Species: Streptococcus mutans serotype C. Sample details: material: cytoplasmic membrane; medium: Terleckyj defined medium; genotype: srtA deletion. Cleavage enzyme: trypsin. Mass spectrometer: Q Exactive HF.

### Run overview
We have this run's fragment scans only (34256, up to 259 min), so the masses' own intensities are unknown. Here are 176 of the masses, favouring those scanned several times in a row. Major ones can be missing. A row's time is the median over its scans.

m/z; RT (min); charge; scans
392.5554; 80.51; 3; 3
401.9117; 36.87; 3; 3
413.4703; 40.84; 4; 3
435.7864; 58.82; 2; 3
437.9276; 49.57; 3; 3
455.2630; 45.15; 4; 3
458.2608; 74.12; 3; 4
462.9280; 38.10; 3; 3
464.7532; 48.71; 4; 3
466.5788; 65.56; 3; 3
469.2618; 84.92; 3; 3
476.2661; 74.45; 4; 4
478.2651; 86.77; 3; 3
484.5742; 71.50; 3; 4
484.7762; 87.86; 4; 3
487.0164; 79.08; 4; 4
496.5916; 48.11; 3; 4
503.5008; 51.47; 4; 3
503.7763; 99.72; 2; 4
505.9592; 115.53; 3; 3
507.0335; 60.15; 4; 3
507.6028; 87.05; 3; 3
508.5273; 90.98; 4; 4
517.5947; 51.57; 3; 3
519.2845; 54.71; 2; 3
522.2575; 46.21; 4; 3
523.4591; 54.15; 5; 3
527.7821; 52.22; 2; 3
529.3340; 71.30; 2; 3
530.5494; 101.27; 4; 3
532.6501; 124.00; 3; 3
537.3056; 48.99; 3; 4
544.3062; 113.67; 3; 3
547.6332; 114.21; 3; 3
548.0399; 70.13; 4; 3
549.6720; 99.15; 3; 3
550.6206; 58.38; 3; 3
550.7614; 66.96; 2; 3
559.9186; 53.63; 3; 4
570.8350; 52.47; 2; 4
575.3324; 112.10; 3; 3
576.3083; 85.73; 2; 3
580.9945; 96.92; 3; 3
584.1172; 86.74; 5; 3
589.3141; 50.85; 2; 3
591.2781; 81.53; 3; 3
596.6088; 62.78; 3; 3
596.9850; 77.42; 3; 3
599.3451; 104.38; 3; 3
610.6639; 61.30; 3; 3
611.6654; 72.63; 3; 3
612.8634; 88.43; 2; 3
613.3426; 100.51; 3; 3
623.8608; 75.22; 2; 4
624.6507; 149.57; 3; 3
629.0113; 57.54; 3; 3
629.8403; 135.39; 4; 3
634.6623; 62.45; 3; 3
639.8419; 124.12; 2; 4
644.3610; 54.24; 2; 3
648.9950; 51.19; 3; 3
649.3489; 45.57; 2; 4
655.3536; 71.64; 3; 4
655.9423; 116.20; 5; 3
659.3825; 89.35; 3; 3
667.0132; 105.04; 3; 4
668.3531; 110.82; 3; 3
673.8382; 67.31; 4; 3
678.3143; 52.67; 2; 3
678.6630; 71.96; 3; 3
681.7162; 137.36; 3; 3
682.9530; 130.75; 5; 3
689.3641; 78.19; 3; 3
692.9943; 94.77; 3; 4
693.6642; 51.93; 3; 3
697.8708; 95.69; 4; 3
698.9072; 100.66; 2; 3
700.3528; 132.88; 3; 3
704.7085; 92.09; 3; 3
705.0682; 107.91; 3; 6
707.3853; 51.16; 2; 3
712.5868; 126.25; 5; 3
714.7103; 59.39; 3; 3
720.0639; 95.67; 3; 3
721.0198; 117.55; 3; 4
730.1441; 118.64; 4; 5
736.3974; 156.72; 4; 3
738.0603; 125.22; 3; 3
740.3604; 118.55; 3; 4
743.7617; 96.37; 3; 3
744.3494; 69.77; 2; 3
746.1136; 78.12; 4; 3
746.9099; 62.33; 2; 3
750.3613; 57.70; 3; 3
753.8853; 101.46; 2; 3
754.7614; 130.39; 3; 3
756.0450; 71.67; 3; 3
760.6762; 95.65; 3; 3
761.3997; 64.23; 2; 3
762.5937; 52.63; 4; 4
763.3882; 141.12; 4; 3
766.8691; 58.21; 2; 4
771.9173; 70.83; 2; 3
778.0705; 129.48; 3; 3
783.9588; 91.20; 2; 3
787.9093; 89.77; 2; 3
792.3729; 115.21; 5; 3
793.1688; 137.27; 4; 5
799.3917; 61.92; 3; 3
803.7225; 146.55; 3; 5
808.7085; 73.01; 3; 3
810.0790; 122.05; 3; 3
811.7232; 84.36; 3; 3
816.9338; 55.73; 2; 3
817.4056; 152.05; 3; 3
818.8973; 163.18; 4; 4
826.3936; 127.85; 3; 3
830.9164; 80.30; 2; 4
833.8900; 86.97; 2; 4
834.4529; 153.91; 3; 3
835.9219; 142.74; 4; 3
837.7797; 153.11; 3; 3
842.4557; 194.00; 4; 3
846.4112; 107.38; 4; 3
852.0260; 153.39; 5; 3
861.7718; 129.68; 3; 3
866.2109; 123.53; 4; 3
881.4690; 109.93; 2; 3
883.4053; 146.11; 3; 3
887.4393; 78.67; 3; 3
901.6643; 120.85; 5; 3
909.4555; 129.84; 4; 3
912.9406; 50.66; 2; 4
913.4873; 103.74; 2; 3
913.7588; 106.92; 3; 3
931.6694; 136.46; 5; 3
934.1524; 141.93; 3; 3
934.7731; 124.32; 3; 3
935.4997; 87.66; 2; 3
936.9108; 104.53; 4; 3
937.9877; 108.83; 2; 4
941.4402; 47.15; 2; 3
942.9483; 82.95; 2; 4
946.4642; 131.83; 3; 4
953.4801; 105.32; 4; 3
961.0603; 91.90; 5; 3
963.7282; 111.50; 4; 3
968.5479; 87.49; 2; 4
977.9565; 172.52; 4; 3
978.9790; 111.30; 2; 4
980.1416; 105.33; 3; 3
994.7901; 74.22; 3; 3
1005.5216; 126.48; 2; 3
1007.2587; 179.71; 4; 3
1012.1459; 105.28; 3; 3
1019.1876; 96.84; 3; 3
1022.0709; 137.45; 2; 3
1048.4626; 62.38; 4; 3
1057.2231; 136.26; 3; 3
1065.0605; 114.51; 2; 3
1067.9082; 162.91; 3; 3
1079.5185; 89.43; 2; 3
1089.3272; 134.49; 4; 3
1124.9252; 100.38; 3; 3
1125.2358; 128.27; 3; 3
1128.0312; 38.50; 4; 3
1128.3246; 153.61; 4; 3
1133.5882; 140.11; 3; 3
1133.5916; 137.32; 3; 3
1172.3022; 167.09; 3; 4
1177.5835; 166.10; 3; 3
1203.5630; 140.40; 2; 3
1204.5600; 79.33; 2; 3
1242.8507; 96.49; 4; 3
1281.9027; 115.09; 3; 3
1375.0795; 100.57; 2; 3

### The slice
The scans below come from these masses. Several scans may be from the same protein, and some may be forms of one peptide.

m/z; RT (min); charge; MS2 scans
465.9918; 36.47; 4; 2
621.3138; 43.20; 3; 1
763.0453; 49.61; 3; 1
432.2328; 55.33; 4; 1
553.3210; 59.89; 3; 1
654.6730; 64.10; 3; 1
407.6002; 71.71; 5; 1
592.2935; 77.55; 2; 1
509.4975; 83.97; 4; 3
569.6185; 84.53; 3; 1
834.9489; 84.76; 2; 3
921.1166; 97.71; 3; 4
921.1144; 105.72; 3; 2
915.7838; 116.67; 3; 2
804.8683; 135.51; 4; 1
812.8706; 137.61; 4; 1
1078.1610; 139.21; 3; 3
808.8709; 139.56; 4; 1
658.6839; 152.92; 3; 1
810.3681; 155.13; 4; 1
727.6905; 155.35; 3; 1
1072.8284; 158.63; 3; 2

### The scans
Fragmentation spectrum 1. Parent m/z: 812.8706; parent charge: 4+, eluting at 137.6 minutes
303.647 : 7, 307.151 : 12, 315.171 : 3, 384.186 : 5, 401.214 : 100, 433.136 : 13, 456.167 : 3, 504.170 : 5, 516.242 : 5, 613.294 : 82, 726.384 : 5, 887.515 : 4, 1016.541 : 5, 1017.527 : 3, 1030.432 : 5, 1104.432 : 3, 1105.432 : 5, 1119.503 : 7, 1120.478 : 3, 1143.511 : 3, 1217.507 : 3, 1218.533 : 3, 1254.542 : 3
First choice: ALEGDTAQEDIIM[+15.9949]ELM[+15.9949]HTVDDYIPDPER
Chance of being right: 90%
From: Elongation factor Tu (tuf, P72483)
Ion assignments: 307.15 is y5++, 384.19 is y3-NH3, 401.21 is y3, 516.24 is y4, 613.29 is y5, 726.38 is y6, 1030.43 is b10, 1119.50 is y9, 1143.51 is b11

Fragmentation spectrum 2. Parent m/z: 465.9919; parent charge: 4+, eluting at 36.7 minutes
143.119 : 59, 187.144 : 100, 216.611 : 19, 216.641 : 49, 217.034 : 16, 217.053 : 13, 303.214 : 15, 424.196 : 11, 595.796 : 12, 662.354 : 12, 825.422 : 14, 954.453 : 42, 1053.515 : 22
First choice: GITINTAHVEYETEKR
Chance of being right: 90%
From: Elongation factor Tu (tuf, P72483)
Ion assignments: 143.12 is a2, 303.21 is y2, 424.20 is int NTAH, 595.80 is y9++, 662.35 is y5, 825.42 is y6, 954.45 is y7, 1053.52 is y8

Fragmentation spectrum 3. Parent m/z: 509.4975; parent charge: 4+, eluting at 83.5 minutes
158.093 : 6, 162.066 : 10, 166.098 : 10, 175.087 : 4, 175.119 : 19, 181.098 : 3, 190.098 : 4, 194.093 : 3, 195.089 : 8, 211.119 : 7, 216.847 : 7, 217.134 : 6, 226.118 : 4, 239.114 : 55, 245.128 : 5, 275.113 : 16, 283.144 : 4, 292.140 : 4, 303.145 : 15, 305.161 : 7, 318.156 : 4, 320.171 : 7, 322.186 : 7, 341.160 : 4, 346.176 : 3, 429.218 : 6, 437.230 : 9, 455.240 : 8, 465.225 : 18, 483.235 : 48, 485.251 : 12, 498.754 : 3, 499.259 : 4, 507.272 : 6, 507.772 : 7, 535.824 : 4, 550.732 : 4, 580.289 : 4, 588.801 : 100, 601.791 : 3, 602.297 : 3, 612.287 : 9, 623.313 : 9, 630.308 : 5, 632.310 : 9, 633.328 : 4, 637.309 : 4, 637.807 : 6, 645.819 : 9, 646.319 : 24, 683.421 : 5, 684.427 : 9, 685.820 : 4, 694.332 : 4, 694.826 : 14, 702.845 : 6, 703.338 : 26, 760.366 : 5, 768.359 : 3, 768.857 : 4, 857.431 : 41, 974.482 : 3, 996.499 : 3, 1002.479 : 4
First choice: HTPFFNN[+0.9840]YRPQFYFR
Chance of being right: 50%
Other candidates: HTPFFNNYRPQFYFR as its M+1 isotope, 45%
The 1 Da shift has two readings: isotope or deamidation.
From: Elongation factor Tu (tuf, P72483)
Ion assignments under the best match: 158.09 is y1-NH3, 175.12 is y1, 211.12 is a2, 217.13 is int PF-CO, 226.12 is int PQ, 239.11 is b2, 245.13 is int PF, 305.16 is y2-NH3, 318.16 is b3-H2O, 320.17 is int YR, 322.19 is y2, 346.18 is int TPF, 429.22 is y6++, 455.24 is a4, 465.23 is b4-H2O, 483.24 is b4, 485.25 is y3, 498.75 is y7-NH3++, 507.27 is y7++, 507.77 is y7++ 13C, 580.29 is y8-NH3++, 588.80 is y8++, 612.29 is b5-H2O, 630.31 is b5, 632.31 is y4, 637.81 is y9-NH3++, 646.32 is y9++, 694.83 is y10-NH3++, 703.34 is y10++, 760.37 is y5, 768.36 is y11-NH3++, 768.86 is y11-NH3++ 13C, 857.43 is y6, 996.50 is y7-NH3

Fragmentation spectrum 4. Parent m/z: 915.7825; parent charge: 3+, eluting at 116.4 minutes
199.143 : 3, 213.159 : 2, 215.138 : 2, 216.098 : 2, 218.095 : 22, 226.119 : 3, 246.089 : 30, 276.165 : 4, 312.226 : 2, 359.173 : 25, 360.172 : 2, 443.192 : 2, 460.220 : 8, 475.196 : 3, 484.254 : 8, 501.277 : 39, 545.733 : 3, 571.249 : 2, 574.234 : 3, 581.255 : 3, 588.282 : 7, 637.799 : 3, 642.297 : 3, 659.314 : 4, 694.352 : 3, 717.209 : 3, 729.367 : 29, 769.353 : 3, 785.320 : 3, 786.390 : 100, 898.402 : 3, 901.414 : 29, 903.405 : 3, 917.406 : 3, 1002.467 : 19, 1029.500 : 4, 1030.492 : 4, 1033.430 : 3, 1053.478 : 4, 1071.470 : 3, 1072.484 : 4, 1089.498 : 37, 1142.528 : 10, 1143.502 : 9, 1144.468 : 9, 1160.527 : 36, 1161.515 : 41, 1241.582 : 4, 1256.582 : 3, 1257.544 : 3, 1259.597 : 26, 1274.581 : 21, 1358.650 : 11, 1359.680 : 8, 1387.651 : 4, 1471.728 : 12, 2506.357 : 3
First choice: NMITGAAQMDGAILVVASTDGPMPQTR
Chance of being right: 99%
From: Elongation factor Tu (tuf, P72483)
Ion assignments: 199.14 is int VV, 213.16 is int LV, 215.14 is int IT, 218.10 is a2, 226.12 is int PQ, 246.09 is b2, 276.17 is y2, 312.23 is int LVV, 359.17 is b3, 443.19 is b4-NH3, 460.22 is b4, 484.25 is y4-NH3, 501.28 is y4, 571.25 is b6-NH3, 588.28 is b6, 642.30 is b7-NH3, 659.31 is b7, 729.37 is y6, 769.35 is b8-H2O, 786.39 is y7, 901.41 is y8, 1002.47 is y9, 1033.43 is b10, 1071.47 is y10-H2O, 1089.50 is y10, 1142.53 is y11-H2O, 1143.50 is b12-H2O, 1144.47 is b12-NH3, 1160.53 is y11, 1241.58 is y12-H2O, 1256.58 is b13-H2O, 1257.54 is b13-NH3, 1259.60 is y12, 1274.58 is b13, 1358.65 is y13, 1387.65 is b14

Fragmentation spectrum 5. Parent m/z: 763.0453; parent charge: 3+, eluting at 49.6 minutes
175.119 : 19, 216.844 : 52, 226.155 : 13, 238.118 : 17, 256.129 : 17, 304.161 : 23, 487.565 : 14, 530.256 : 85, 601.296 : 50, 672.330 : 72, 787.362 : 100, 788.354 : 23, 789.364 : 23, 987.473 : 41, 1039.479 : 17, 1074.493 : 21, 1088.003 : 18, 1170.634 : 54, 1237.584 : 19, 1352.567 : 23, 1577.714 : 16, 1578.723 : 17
First choice: LPSAVNQPKDYSSIDAAPEER
Chance of being right: 99%
From: Elongation factor Tu (tuf, P72483)
Ion assignments: 175.12 is y1, 226.16 is int PK, 238.12 is int PSA-H2O, 256.13 is int PSA, 304.16 is y2, 530.26 is y4, 601.30 is y5, 672.33 is y6, 787.36 is y7, 789.36 is y14++, 987.47 is y9, 1074.49 is y10, 1237.58 is y11, 1577.71 is y14, 1578.72 is y14 13C

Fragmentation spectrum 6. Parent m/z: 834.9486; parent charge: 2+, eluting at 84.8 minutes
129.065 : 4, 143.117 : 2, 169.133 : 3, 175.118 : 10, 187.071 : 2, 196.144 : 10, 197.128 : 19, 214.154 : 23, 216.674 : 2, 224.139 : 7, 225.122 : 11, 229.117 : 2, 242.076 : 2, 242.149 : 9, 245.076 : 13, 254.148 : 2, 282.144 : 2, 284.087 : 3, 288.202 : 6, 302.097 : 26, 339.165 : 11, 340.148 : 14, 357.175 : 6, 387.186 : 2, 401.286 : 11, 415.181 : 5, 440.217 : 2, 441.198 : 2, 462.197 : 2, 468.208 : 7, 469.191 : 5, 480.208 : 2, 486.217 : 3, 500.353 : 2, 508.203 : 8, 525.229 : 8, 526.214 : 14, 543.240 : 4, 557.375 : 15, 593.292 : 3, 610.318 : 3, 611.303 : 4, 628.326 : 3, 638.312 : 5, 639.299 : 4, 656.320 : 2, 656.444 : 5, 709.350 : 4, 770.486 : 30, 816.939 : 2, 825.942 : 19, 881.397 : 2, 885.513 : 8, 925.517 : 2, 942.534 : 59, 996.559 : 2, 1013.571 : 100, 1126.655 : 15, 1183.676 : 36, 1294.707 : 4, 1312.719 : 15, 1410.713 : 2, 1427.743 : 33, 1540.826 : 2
First choice: QLDEGIAGDNVGVLLR
Chance of being right: 99%
From: Elongation factor Tu (tuf, P72483)
Ion assignments: 129.07 is int AG, 175.12 is y1, 187.07 is int EG, 214.15 is a2, 224.14 is b2-H2O, 225.12 is b2-NH3, 229.12 is int LD, 242.15 is b2, 245.08 is int DE, 284.09 is int DEG-H2O, 288.20 is y2, 302.10 is int DEG, 339.17 is b3-H2O, 340.15 is b3-NH3, 357.18 is b3, 401.29 is y3, 415.18 is int LDEG, 468.21 is b4-H2O, 469.19 is b4-NH3, 486.22 is b4, 500.35 is y4, 525.23 is b5-H2O, 526.21 is b5-NH3, 543.24 is b5, 557.38 is y5, 628.33 is a6, 638.31 is b6-H2O, 639.30 is b6-NH3, 656.32 is b6, 656.44 is y6, 709.35 is b7-H2O, 770.49 is y7, 825.94 is parent-H2O++, 881.40 is b9-H2O, 885.51 is y8, 942.53 is y9, 1013.57 is y10, 1126.66 is y11, 1183.68 is y12, 1294.71 is y13-H2O, 1312.72 is y13, 1410.71 is y14-NH3, 1427.74 is y14, 1540.83 is y15

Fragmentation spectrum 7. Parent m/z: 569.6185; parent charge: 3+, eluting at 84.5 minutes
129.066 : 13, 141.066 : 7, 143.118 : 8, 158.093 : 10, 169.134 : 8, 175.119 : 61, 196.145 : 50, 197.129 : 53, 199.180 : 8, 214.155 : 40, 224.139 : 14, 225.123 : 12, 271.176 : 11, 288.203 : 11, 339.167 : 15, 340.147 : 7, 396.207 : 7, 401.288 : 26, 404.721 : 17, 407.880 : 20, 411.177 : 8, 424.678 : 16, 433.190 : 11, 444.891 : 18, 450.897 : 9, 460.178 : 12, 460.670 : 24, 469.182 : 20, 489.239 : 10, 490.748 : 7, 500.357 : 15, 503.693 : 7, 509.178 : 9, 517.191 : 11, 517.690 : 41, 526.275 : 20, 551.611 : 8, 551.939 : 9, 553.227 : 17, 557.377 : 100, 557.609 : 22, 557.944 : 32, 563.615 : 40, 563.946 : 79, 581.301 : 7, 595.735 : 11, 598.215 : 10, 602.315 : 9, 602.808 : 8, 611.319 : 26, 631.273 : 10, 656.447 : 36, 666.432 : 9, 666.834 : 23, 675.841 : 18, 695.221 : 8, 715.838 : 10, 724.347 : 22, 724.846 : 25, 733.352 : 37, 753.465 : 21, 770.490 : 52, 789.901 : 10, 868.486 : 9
First choice: unassigned

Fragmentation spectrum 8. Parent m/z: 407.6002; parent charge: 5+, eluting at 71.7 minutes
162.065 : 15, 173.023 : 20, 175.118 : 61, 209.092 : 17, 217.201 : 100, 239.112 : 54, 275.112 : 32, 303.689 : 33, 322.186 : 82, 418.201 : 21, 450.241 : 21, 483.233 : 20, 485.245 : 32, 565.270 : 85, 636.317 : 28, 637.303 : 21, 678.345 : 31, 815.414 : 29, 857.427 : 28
First choice: HTPFFNNYRPQFYFR
Chance of being right: 90%
From: Elongation factor Tu (tuf, P72483)
Ion assignments: 175.12 is y1, 239.11 is b2, 322.19 is y2, 483.23 is b4, 485.25 is y3, 637.30 is y9-NH3++, 857.43 is y6

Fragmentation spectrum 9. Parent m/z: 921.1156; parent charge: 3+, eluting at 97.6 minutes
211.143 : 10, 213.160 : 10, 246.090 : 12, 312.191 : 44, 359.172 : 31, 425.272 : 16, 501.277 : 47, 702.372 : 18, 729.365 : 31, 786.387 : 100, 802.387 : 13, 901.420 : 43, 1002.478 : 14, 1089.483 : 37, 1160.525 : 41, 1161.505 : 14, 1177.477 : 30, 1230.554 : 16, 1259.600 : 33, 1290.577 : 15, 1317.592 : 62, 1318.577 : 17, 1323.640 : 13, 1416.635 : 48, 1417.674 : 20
Relative to scan 4, this peptide measures about 16.00 Da heavier. Shared peaks include that scan's y4, y6, y7, y8, y9, y10, y11 and y12. Moved by the same mass: scan 4's b13 to 1290.58.
First choice: NMITGAAQM[+15.9949]DGAILVVASTDGPMPQTR
Chance of being right: 90%
From: Elongation factor Tu (tuf, P72483)
Ion assignments: 213.16 is int LV, 246.09 is b2, 359.17 is b3, 501.28 is y4, 729.37 is y6, 786.39 is y7, 901.42 is y8, 1002.48 is y9, 1089.48 is y10, 1160.53 is y11, 1177.48 is b12, 1259.60 is y12, 1290.58 is b13

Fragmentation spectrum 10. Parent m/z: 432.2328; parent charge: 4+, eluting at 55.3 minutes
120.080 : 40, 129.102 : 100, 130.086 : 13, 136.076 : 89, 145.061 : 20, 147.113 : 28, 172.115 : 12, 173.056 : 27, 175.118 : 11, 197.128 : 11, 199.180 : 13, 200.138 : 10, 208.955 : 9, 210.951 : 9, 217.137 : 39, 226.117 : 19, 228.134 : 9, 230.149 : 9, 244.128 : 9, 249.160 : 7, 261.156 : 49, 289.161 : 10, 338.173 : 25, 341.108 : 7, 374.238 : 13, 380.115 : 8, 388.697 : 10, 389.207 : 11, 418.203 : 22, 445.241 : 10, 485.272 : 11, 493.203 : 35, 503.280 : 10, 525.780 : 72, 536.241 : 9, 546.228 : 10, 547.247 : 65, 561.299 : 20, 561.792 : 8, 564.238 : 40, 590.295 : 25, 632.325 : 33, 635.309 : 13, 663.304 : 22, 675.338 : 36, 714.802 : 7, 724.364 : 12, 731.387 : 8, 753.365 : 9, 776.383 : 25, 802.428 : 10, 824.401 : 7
First choice: FKGEVYILTKEEGGR
Chance of being right: 99%
From: Elongation factor Tu (tuf, P72483)
Ion assignments: 120.08 is imm(F), 136.08 is imm(Y), 175.12 is y1, 289.16 is y3, 338.17 is y6++, 388.70 is y7++, 389.21 is y10+++, 418.20 is y4, 445.24 is y8++, 547.25 is y5, 561.30 is b5, 675.34 is y6, 724.36 is b6, 776.38 is y7

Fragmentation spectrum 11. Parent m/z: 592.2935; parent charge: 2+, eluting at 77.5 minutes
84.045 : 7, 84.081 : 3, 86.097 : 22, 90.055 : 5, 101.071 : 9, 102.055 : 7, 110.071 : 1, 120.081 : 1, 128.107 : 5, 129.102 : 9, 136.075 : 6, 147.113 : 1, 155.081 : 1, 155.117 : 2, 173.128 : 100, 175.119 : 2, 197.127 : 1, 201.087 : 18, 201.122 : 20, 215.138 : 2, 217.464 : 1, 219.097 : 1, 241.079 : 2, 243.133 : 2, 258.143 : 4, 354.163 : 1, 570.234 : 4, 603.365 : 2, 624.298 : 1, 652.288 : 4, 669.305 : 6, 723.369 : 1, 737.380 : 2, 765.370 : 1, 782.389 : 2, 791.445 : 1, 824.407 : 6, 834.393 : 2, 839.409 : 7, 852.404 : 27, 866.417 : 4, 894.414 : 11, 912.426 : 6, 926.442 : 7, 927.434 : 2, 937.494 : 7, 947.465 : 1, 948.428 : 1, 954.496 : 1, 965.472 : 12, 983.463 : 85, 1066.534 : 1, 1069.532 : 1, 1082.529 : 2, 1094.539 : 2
First choice: TVGSGIVSEIEA with a sodium ion in place of a proton (+21.982 Da) (unlocalised)
Chance of being right: 90%
From: Elongation factor Tu (tuf, P72483)
Ion assignments: 84.05 is imm(E-H2O), 86.10 is imm(L/I), 90.06 is y1, 102.06 is imm(E), 173.13 is a2, 201.12 is b2, 215.14 is int EI-CO, 241.08 is y2, 243.13 is int EI, 258.14 is b3, 354.16 is y3, 570.23 is y5, 669.31 is y6, 782.39 is y7, 839.41 is y8, 926.44 is y9, 983.46 is y10, 1066.53 is a11, 1082.53 is y11, 1094.54 is b11

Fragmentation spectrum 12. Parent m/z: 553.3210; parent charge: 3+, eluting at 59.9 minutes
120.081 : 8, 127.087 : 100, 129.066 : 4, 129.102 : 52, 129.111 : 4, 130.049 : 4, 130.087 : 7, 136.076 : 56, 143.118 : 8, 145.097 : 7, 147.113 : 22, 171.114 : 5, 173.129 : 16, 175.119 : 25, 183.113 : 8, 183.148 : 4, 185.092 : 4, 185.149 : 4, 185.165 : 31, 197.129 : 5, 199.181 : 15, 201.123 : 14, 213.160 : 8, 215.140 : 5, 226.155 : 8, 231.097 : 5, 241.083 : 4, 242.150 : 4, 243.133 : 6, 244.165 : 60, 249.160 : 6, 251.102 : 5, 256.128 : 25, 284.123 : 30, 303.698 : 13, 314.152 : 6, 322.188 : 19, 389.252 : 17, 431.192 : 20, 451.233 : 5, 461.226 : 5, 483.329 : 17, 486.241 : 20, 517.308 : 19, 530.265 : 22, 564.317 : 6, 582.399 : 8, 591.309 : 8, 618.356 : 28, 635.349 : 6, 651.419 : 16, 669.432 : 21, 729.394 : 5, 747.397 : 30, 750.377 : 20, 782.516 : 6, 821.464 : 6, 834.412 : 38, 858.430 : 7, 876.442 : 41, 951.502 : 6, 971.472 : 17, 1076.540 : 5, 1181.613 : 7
First choice: KIGALVSIEETQTLR
Chance of being right: 99%
From: Diadenylate cyclase (cdaA, A0AAX1K476)
Ion assignments: 175.12 is y1, 242.15 is int IGA, 389.25 is y3, 483.33 is b5, 517.31 is y4, 530.27 is y9-NH3++, 582.40 is b6, 618.36 is y5, 635.35 is b12++, 651.42 is b7-H2O, 669.43 is b7, 729.39 is y6-H2O, 747.40 is y6, 782.52 is b8, 858.43 is y7-H2O, 876.44 is y7, 1076.54 is y9

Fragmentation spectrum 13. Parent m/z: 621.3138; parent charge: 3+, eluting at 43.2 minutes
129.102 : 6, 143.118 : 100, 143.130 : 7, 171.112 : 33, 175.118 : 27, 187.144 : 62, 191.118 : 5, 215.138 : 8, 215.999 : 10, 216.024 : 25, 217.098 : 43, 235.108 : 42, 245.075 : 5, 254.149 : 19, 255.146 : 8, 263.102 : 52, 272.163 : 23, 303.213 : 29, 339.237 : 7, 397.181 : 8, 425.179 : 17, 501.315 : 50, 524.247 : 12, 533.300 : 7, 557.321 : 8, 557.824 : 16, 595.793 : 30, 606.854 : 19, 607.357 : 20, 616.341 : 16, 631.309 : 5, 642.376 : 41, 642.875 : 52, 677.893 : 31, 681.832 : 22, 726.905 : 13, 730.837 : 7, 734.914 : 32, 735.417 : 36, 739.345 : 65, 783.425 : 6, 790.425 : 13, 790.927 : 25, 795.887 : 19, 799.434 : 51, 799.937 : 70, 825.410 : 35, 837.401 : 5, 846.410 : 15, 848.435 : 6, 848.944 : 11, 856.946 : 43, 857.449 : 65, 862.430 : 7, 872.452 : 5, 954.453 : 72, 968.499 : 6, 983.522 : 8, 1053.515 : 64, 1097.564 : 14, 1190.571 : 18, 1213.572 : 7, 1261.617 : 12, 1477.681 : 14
Against scan 2, the neutral mass is about 0.98 Da heavier. Recurring here: that scan's y2, y6, y7, y8 and y9++.
First choice: GITIN[+0.9840]TAHVEYETEKR
Chance of being right: 99%
From: Elongation factor Tu (tuf, P72483)
Ion assignments: 143.12 is a2, 171.11 is b2, 175.12 is y1, 254.15 is b3-H2O, 272.16 is b3, 303.21 is y2, 425.18 is int N[+0.9840]TAH, 533.30 is y4, 595.79 is y9++, 631.31 is y10++, 681.83 is y11++, 730.84 is y12-NH3++, 739.35 is y12++, 795.89 is y13++, 825.41 is y6, 837.40 is y14-H2O++, 846.41 is y14++, 954.45 is y7, 1053.52 is y8, 1190.57 is y9, 1261.62 is y10, 1477.68 is y12

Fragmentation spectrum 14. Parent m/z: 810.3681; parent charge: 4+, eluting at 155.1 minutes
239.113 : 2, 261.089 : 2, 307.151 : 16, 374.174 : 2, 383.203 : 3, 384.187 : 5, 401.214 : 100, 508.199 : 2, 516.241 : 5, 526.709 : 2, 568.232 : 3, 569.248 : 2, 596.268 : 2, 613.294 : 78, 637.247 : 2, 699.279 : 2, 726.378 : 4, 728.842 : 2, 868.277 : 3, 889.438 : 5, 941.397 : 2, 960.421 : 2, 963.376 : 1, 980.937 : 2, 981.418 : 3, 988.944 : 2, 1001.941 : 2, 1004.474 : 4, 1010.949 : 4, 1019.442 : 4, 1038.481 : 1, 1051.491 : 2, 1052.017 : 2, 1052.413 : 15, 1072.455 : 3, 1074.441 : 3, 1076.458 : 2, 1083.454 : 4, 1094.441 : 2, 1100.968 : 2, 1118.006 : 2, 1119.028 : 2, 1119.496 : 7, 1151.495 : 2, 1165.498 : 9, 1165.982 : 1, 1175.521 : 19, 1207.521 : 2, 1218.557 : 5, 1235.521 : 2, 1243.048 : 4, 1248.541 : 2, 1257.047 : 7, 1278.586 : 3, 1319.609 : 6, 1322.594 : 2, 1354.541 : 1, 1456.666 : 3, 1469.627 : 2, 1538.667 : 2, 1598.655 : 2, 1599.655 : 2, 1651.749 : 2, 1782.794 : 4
Compared with scan 1, the neutral mass is about 10.01 Da lighter. The peaks in common include that scan's y3, y4, y5, y5++, y6 and y9.
First choice: ALEGDTAQEDIIMELMHTVDDYIPDPER and a sodium ion in place of a proton (+21.982 Da), position not fixed by the fragments
Chance of being right: 90%
From: Elongation factor Tu (tuf, P72483)
Ion assignments: 239.11 is int HT, 261.09 is int ME, 307.15 is y5++, 374.17 is int IME, 383.20 is y3-H2O, 384.19 is y3-NH3, 401.21 is y3, 508.20 is int QED[+21.9819]I, 516.24 is y4, 569.25 is b6-H2O, 596.27 is y5-NH3, 613.29 is y5, 726.38 is y6, 728.84 is y12++, 889.44 is y7, 960.42 is b17++, 980.94 is y16++, 1001.94 is b18-H2O++, 1004.47 is y8, 1010.95 is b18++, 1051.49 is b19-H2O++, 1052.41 is b10, 1118.01 is b20++, 1119.50 is y9, 1165.50 is b11, 1175.52 is b21++, 1218.56 is y10, 1248.54 is b22-NH3++, 1257.05 is b22++, 1278.59 is b12, 1319.61 is y11, 1456.67 is y12, 1538.67 is b14, 1651.75 is b15, 1782.79 is b16

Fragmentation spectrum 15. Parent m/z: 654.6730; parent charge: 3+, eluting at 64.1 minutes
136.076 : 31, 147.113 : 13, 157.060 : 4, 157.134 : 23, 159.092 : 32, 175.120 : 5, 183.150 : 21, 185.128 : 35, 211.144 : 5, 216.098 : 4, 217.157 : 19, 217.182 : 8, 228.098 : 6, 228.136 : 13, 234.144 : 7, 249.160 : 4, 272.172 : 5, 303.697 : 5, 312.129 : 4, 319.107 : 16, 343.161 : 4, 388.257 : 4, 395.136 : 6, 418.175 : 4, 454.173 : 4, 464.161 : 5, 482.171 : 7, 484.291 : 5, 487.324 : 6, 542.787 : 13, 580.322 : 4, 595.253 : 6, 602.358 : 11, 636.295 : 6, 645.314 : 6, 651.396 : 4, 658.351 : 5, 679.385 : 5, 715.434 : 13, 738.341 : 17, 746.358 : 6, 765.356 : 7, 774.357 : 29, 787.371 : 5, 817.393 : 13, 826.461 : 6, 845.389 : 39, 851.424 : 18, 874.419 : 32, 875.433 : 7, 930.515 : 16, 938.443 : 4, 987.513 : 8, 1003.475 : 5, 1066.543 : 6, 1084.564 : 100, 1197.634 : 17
First choice: IAVSC[+57.0215]AYLPLSESSHISK
Chance of being right: 99%
From: Diadenylate cyclase (cdaA, A0AAX1K476)
Ion assignments: 136.08 is imm(Y), 147.11 is y1, 157.13 is a2, 183.15 is int LP-CO, 185.13 is b2, 211.14 is int LP, 234.14 is y2, 312.13 is int SSH, 319.11 is int SC[+57.0215]A, 395.14 is int C[+57.0215]AY, 418.18 is int AVSC[+57.0215], 482.17 is int SC[+57.0215]AY, 484.29 is y4, 542.79 is y10++, 658.35 is y6, 765.36 is b7, 874.42 is y8, 987.51 is y9, 1066.54 is y10-H2O, 1084.56 is y10, 1197.63 is y11

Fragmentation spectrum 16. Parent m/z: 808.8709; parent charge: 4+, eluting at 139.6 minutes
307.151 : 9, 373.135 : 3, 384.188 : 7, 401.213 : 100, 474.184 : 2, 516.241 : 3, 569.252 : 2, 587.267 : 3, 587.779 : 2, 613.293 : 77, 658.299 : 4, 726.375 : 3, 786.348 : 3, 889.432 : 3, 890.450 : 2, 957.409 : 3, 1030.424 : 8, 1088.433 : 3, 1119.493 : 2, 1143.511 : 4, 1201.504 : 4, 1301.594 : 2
Relative to scan 1, this peptide measures about 16.00 Da lighter. The peaks in common include that scan's b10, b11, y3, y4, y5, y5++, y6 and y9.
First choice: ALEGDTAQEDIIM[+15.9949]ELMHTVDDYIPDPER
Chance of being right: 50%
Other candidates: ALEGDTAQEDIIMELM[+15.9949]HTVDDYIPDPER, 40%
Too few site-determining ions to place the modification firmly.
From: Elongation factor Tu (tuf, P72483)
Ion assignments under the best match: 307.15 is y5++, 373.14 is int QED, 384.19 is y3-NH3, 401.21 is y3, 516.24 is y4, 569.25 is b6-H2O, 587.27 is b6, 613.29 is y5, 658.30 is b7, 726.38 is y6, 786.35 is b8, 889.43 is y7, 1030.42 is b10, 1119.49 is y9, 1143.51 is b11, 1301.59 is y11-H2O

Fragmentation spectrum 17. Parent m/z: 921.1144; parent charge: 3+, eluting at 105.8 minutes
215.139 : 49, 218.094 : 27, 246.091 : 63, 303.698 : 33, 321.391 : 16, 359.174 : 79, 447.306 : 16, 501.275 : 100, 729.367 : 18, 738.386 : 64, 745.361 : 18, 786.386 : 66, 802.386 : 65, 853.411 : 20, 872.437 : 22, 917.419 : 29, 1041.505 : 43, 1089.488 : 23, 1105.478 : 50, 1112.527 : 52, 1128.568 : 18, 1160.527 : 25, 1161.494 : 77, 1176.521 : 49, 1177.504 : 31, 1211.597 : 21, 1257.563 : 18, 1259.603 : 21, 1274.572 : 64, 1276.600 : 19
Same precursor as scan 9, but 8 min later. A modification may sit on another residue here, which would move the fragments between the two sites. The peaks in common include that scan's b2, b3 and y4.
First choice: NMITGAAQMDGAILVVASTDGPM[+15.9949]PQTR
Chance of being right: 90%
From: Elongation factor Tu (tuf, P72483)
Ion assignments: 215.14 is int IT, 218.09 is a2, 246.09 is b2, 359.17 is b3, 501.28 is y4, 738.39 is y7-CH4SO, 745.36 is y6, 802.39 is y7, 853.41 is y8-CH4SO, 917.42 is y8, 1105.48 is y10, 1112.53 is y11-CH4SO, 1161.49 is b12, 1176.52 is y11, 1211.60 is y12-CH4SO, 1257.56 is b13-NH3, 1274.57 is b13

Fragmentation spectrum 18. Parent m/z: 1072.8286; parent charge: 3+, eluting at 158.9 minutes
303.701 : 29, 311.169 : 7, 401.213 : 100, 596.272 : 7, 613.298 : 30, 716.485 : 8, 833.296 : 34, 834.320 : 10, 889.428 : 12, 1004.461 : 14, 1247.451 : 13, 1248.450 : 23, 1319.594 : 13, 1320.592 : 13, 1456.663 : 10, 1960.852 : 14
Relative to scan 14, the neutral mass is about 21.98 Da lighter. Shared peaks include that scan's y3, y5, y7, y8, y11 and y12.
First choice: ALEGDTAQEDIIMELMHTVDDYIPDPER
Chance of being right: 90%
From: Elongation factor Tu (tuf, P72483)
Ion assignments: 401.21 is y3, 596.27 is y5-NH3, 613.30 is y5, 889.43 is y7, 1004.46 is y8, 1319.59 is y11, 1320.59 is y11 13C, 1456.66 is y12, 1960.85 is y16

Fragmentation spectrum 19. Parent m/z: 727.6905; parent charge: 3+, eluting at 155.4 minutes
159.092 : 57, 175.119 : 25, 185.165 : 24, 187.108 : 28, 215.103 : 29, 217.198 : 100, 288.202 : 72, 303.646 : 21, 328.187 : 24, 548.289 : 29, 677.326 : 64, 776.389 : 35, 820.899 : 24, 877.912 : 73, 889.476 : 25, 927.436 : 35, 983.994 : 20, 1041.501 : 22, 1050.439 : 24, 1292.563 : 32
First choice: VDLVDDEELLELVEMEIR with a sodium ion in place of a proton (+21.982 Da); the site is not settled
Chance of being right: 90%
From: Elongation factor Tu (tuf, P72483)
Ion assignments: 175.12 is y1, 187.11 is a2, 215.10 is b2, 288.20 is y2, 328.19 is b3, 548.29 is y4, 677.33 is y5, 776.39 is y6, 877.91 is y14++, 889.48 is y7, 927.44 is y15++, 983.99 is y16++, 1041.50 is y17++, 1050.44 is b9, 1292.56 is b11

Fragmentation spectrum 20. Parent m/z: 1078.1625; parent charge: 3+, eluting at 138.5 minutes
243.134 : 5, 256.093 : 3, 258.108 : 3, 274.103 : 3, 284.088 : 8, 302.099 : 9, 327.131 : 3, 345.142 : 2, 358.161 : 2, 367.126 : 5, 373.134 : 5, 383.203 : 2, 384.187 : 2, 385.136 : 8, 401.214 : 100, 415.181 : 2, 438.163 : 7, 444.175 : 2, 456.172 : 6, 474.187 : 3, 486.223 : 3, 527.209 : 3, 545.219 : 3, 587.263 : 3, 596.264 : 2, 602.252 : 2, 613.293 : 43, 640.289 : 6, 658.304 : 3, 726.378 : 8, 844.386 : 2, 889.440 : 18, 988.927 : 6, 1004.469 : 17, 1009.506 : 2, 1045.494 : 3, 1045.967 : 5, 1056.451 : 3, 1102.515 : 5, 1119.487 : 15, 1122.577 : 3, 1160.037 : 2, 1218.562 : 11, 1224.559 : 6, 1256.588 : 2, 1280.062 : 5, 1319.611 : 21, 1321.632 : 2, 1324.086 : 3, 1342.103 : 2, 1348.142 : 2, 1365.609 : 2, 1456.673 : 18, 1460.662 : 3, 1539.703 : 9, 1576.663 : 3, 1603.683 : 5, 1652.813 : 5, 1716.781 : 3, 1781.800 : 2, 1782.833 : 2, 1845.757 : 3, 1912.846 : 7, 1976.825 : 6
Relative to scan 1, the neutral mass is about 15.99 Da lighter. Shared peaks include scan 1's y3, y5, y6 and y9.
First choice: ALEGDTAQEDIIMELM[+15.9949]HTVDDYIPDPER
Chance of being right: 90%
Other candidates: ALEGDTAQEDIIM[+15.9949]ELMHTVDDYIPDPER, 10%
Too few site-determining ions to place the modification firmly.
From: Elongation factor Tu (tuf, P72483)
Ion assignments under the best match: 243.13 is int LE, 256.09 is int GDT-H2O, 258.11 is int QE, 274.10 is int GDT, 284.09 is int EGD-H2O, 302.10 is int EGD, 345.14 is int GDTA, 358.16 is int EDI, 373.13 is int QED, 383.20 is y3-H2O, 384.19 is y3-NH3, 401.21 is y3, 415.18 is int LEGD, 444.18 is int AQED, 486.22 is b5, 587.26 is b6, 596.26 is y5-NH3, 613.29 is y5, 640.29 is b7-H2O, 658.30 is b7, 726.38 is y6, 889.44 is y7, 988.93 is y16++, 1004.47 is y8, 1045.49 is y17++, 1119.49 is y9, 1218.56 is y10, 1256.59 is b12, 1319.61 is y11, 1365.61 is y23-NH3++, 1456.67 is y12, 1539.70 is y13-CH4SO, 1603.68 is y13, 1716.78 is y14

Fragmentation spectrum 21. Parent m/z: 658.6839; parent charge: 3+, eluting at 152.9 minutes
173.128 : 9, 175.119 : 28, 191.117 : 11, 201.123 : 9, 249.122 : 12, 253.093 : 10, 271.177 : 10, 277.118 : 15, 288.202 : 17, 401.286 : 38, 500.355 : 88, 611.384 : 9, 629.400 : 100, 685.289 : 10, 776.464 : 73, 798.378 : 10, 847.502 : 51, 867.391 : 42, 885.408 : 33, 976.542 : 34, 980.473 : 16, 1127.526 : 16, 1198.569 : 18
First choice: GDFIHDLSLEAFEVLLR
Chance of being right: 99%
From: Diadenylate cyclase (cdaA, A0AAX1K476)
Ion assignments: 173.13 is int LS-CO, 175.12 is y1, 201.12 is int LS, 249.12 is int FE-CO, 253.09 is int HD, 271.18 is y2-NH3, 277.12 is int FE, 288.20 is y2, 401.29 is y3, 500.36 is y4, 611.38 is y5-H2O, 629.40 is y5, 685.29 is b6, 776.46 is y6, 798.38 is b7, 847.50 is y7, 867.39 is b8-H2O, 885.41 is b8, 976.54 is y8, 980.47 is b9-H2O, 1127.53 is b10, 1198.57 is b11

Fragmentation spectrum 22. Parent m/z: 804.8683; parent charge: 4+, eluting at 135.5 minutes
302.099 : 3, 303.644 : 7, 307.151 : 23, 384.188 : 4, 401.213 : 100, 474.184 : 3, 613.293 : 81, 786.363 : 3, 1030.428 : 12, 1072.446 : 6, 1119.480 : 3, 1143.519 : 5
Against scan 20, the neutral mass is about 16.02 Da lighter. The peaks in common include scan 20's y3, y5 and y9.
First choice: ALEGDTAQEDIIMELMHTVDDYIPDPER
Chance of being right: 60%
Other candidates: anything else, 40%
From: Elongation factor Tu (tuf, P72483), if the peptide is right
Ion assignments: 302.10 is int EGD, 307.15 is y5++, 384.19 is y3-NH3, 401.21 is y3, 613.29 is y5, 786.36 is b8, 1030.43 is b10, 1119.48 is y9, 1143.52 is b11

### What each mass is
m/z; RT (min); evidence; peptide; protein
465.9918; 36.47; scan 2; GITINTAHVEYETEKR; tuf
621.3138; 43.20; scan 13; GITIN[+0.9840]TAHVEYETEKR; tuf
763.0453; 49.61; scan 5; LPSAVNQPKDYSSIDAAPEER; tuf
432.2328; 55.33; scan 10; FKGEVYILTKEEGGR; tuf
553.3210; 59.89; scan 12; KIGALVSIEETQTLR; cdaA
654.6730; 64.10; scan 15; IAVSC[+57.0215]AYLPLSESSHISK; cdaA
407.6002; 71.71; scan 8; HTPFFNNYRPQFYFR; tuf
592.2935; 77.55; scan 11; TVGSGIVSEIEA with a sodium ion in place of a proton (+21.982 Da); the site is not settled; tuf
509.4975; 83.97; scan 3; HTPFFNN[+0.9840]YRPQFYFR (uncertain); tuf
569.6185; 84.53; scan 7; no label; -
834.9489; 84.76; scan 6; QLDEGIAGDNVGVLLR; tuf
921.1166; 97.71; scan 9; NMITGAAQM[+15.9949]DGAILVVASTDGPMPQTR; tuf
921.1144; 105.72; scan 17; NMITGAAQMDGAILVVASTDGPM[+15.9949]PQTR; tuf
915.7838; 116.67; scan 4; NMITGAAQMDGAILVVASTDGPMPQTR; tuf
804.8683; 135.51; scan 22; ALEGDTAQEDIIMELMHTVDDYIPDPER (uncertain); tuf, if the peptide is right
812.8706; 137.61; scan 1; ALEGDTAQEDIIM[+15.9949]ELM[+15.9949]HTVDDYIPDPER; tuf
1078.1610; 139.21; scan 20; ALEGDTAQEDIIMELM[+15.9949]HTVDDYIPDPER (site uncertain); tuf
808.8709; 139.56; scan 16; ALEGDTAQEDIIM[+15.9949]ELMHTVDDYIPDPER (site uncertain); tuf
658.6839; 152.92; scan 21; GDFIHDLSLEAFEVLLR; cdaA
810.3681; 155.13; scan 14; ALEGDTAQEDIIMELMHTVDDYIPDPER with a sodium ion in place of a proton (+21.982 Da); the site is not settled; tuf
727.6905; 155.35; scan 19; VDLVDDEELLELVEMEIR with a sodium ion in place of a proton (+21.982 Da); the site is not settled; tuf
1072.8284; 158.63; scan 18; ALEGDTAQEDIIMELMHTVDDYIPDPER; tuf

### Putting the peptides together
- Scans 1, 2, 3, 4, 5, 6, 8, 9, 10, 11, 13, 14, 16, 17, 18, 19 and 20: 9 peptides of Elongation factor Tu (tuf, P72483). These scans cover residues 40-60, 63-78, 94-120, 141-158, 181-208, 269-284, 309-338 and 387-398 of its 398 residues. Scan 22 may belong here too.
- Scans 12, 15 and 21: 3 peptides of Diadenylate cyclase (cdaA, A0AAX1K476). These scans cover residues 137-151, 191-208 and 244-260 of its 284 residues.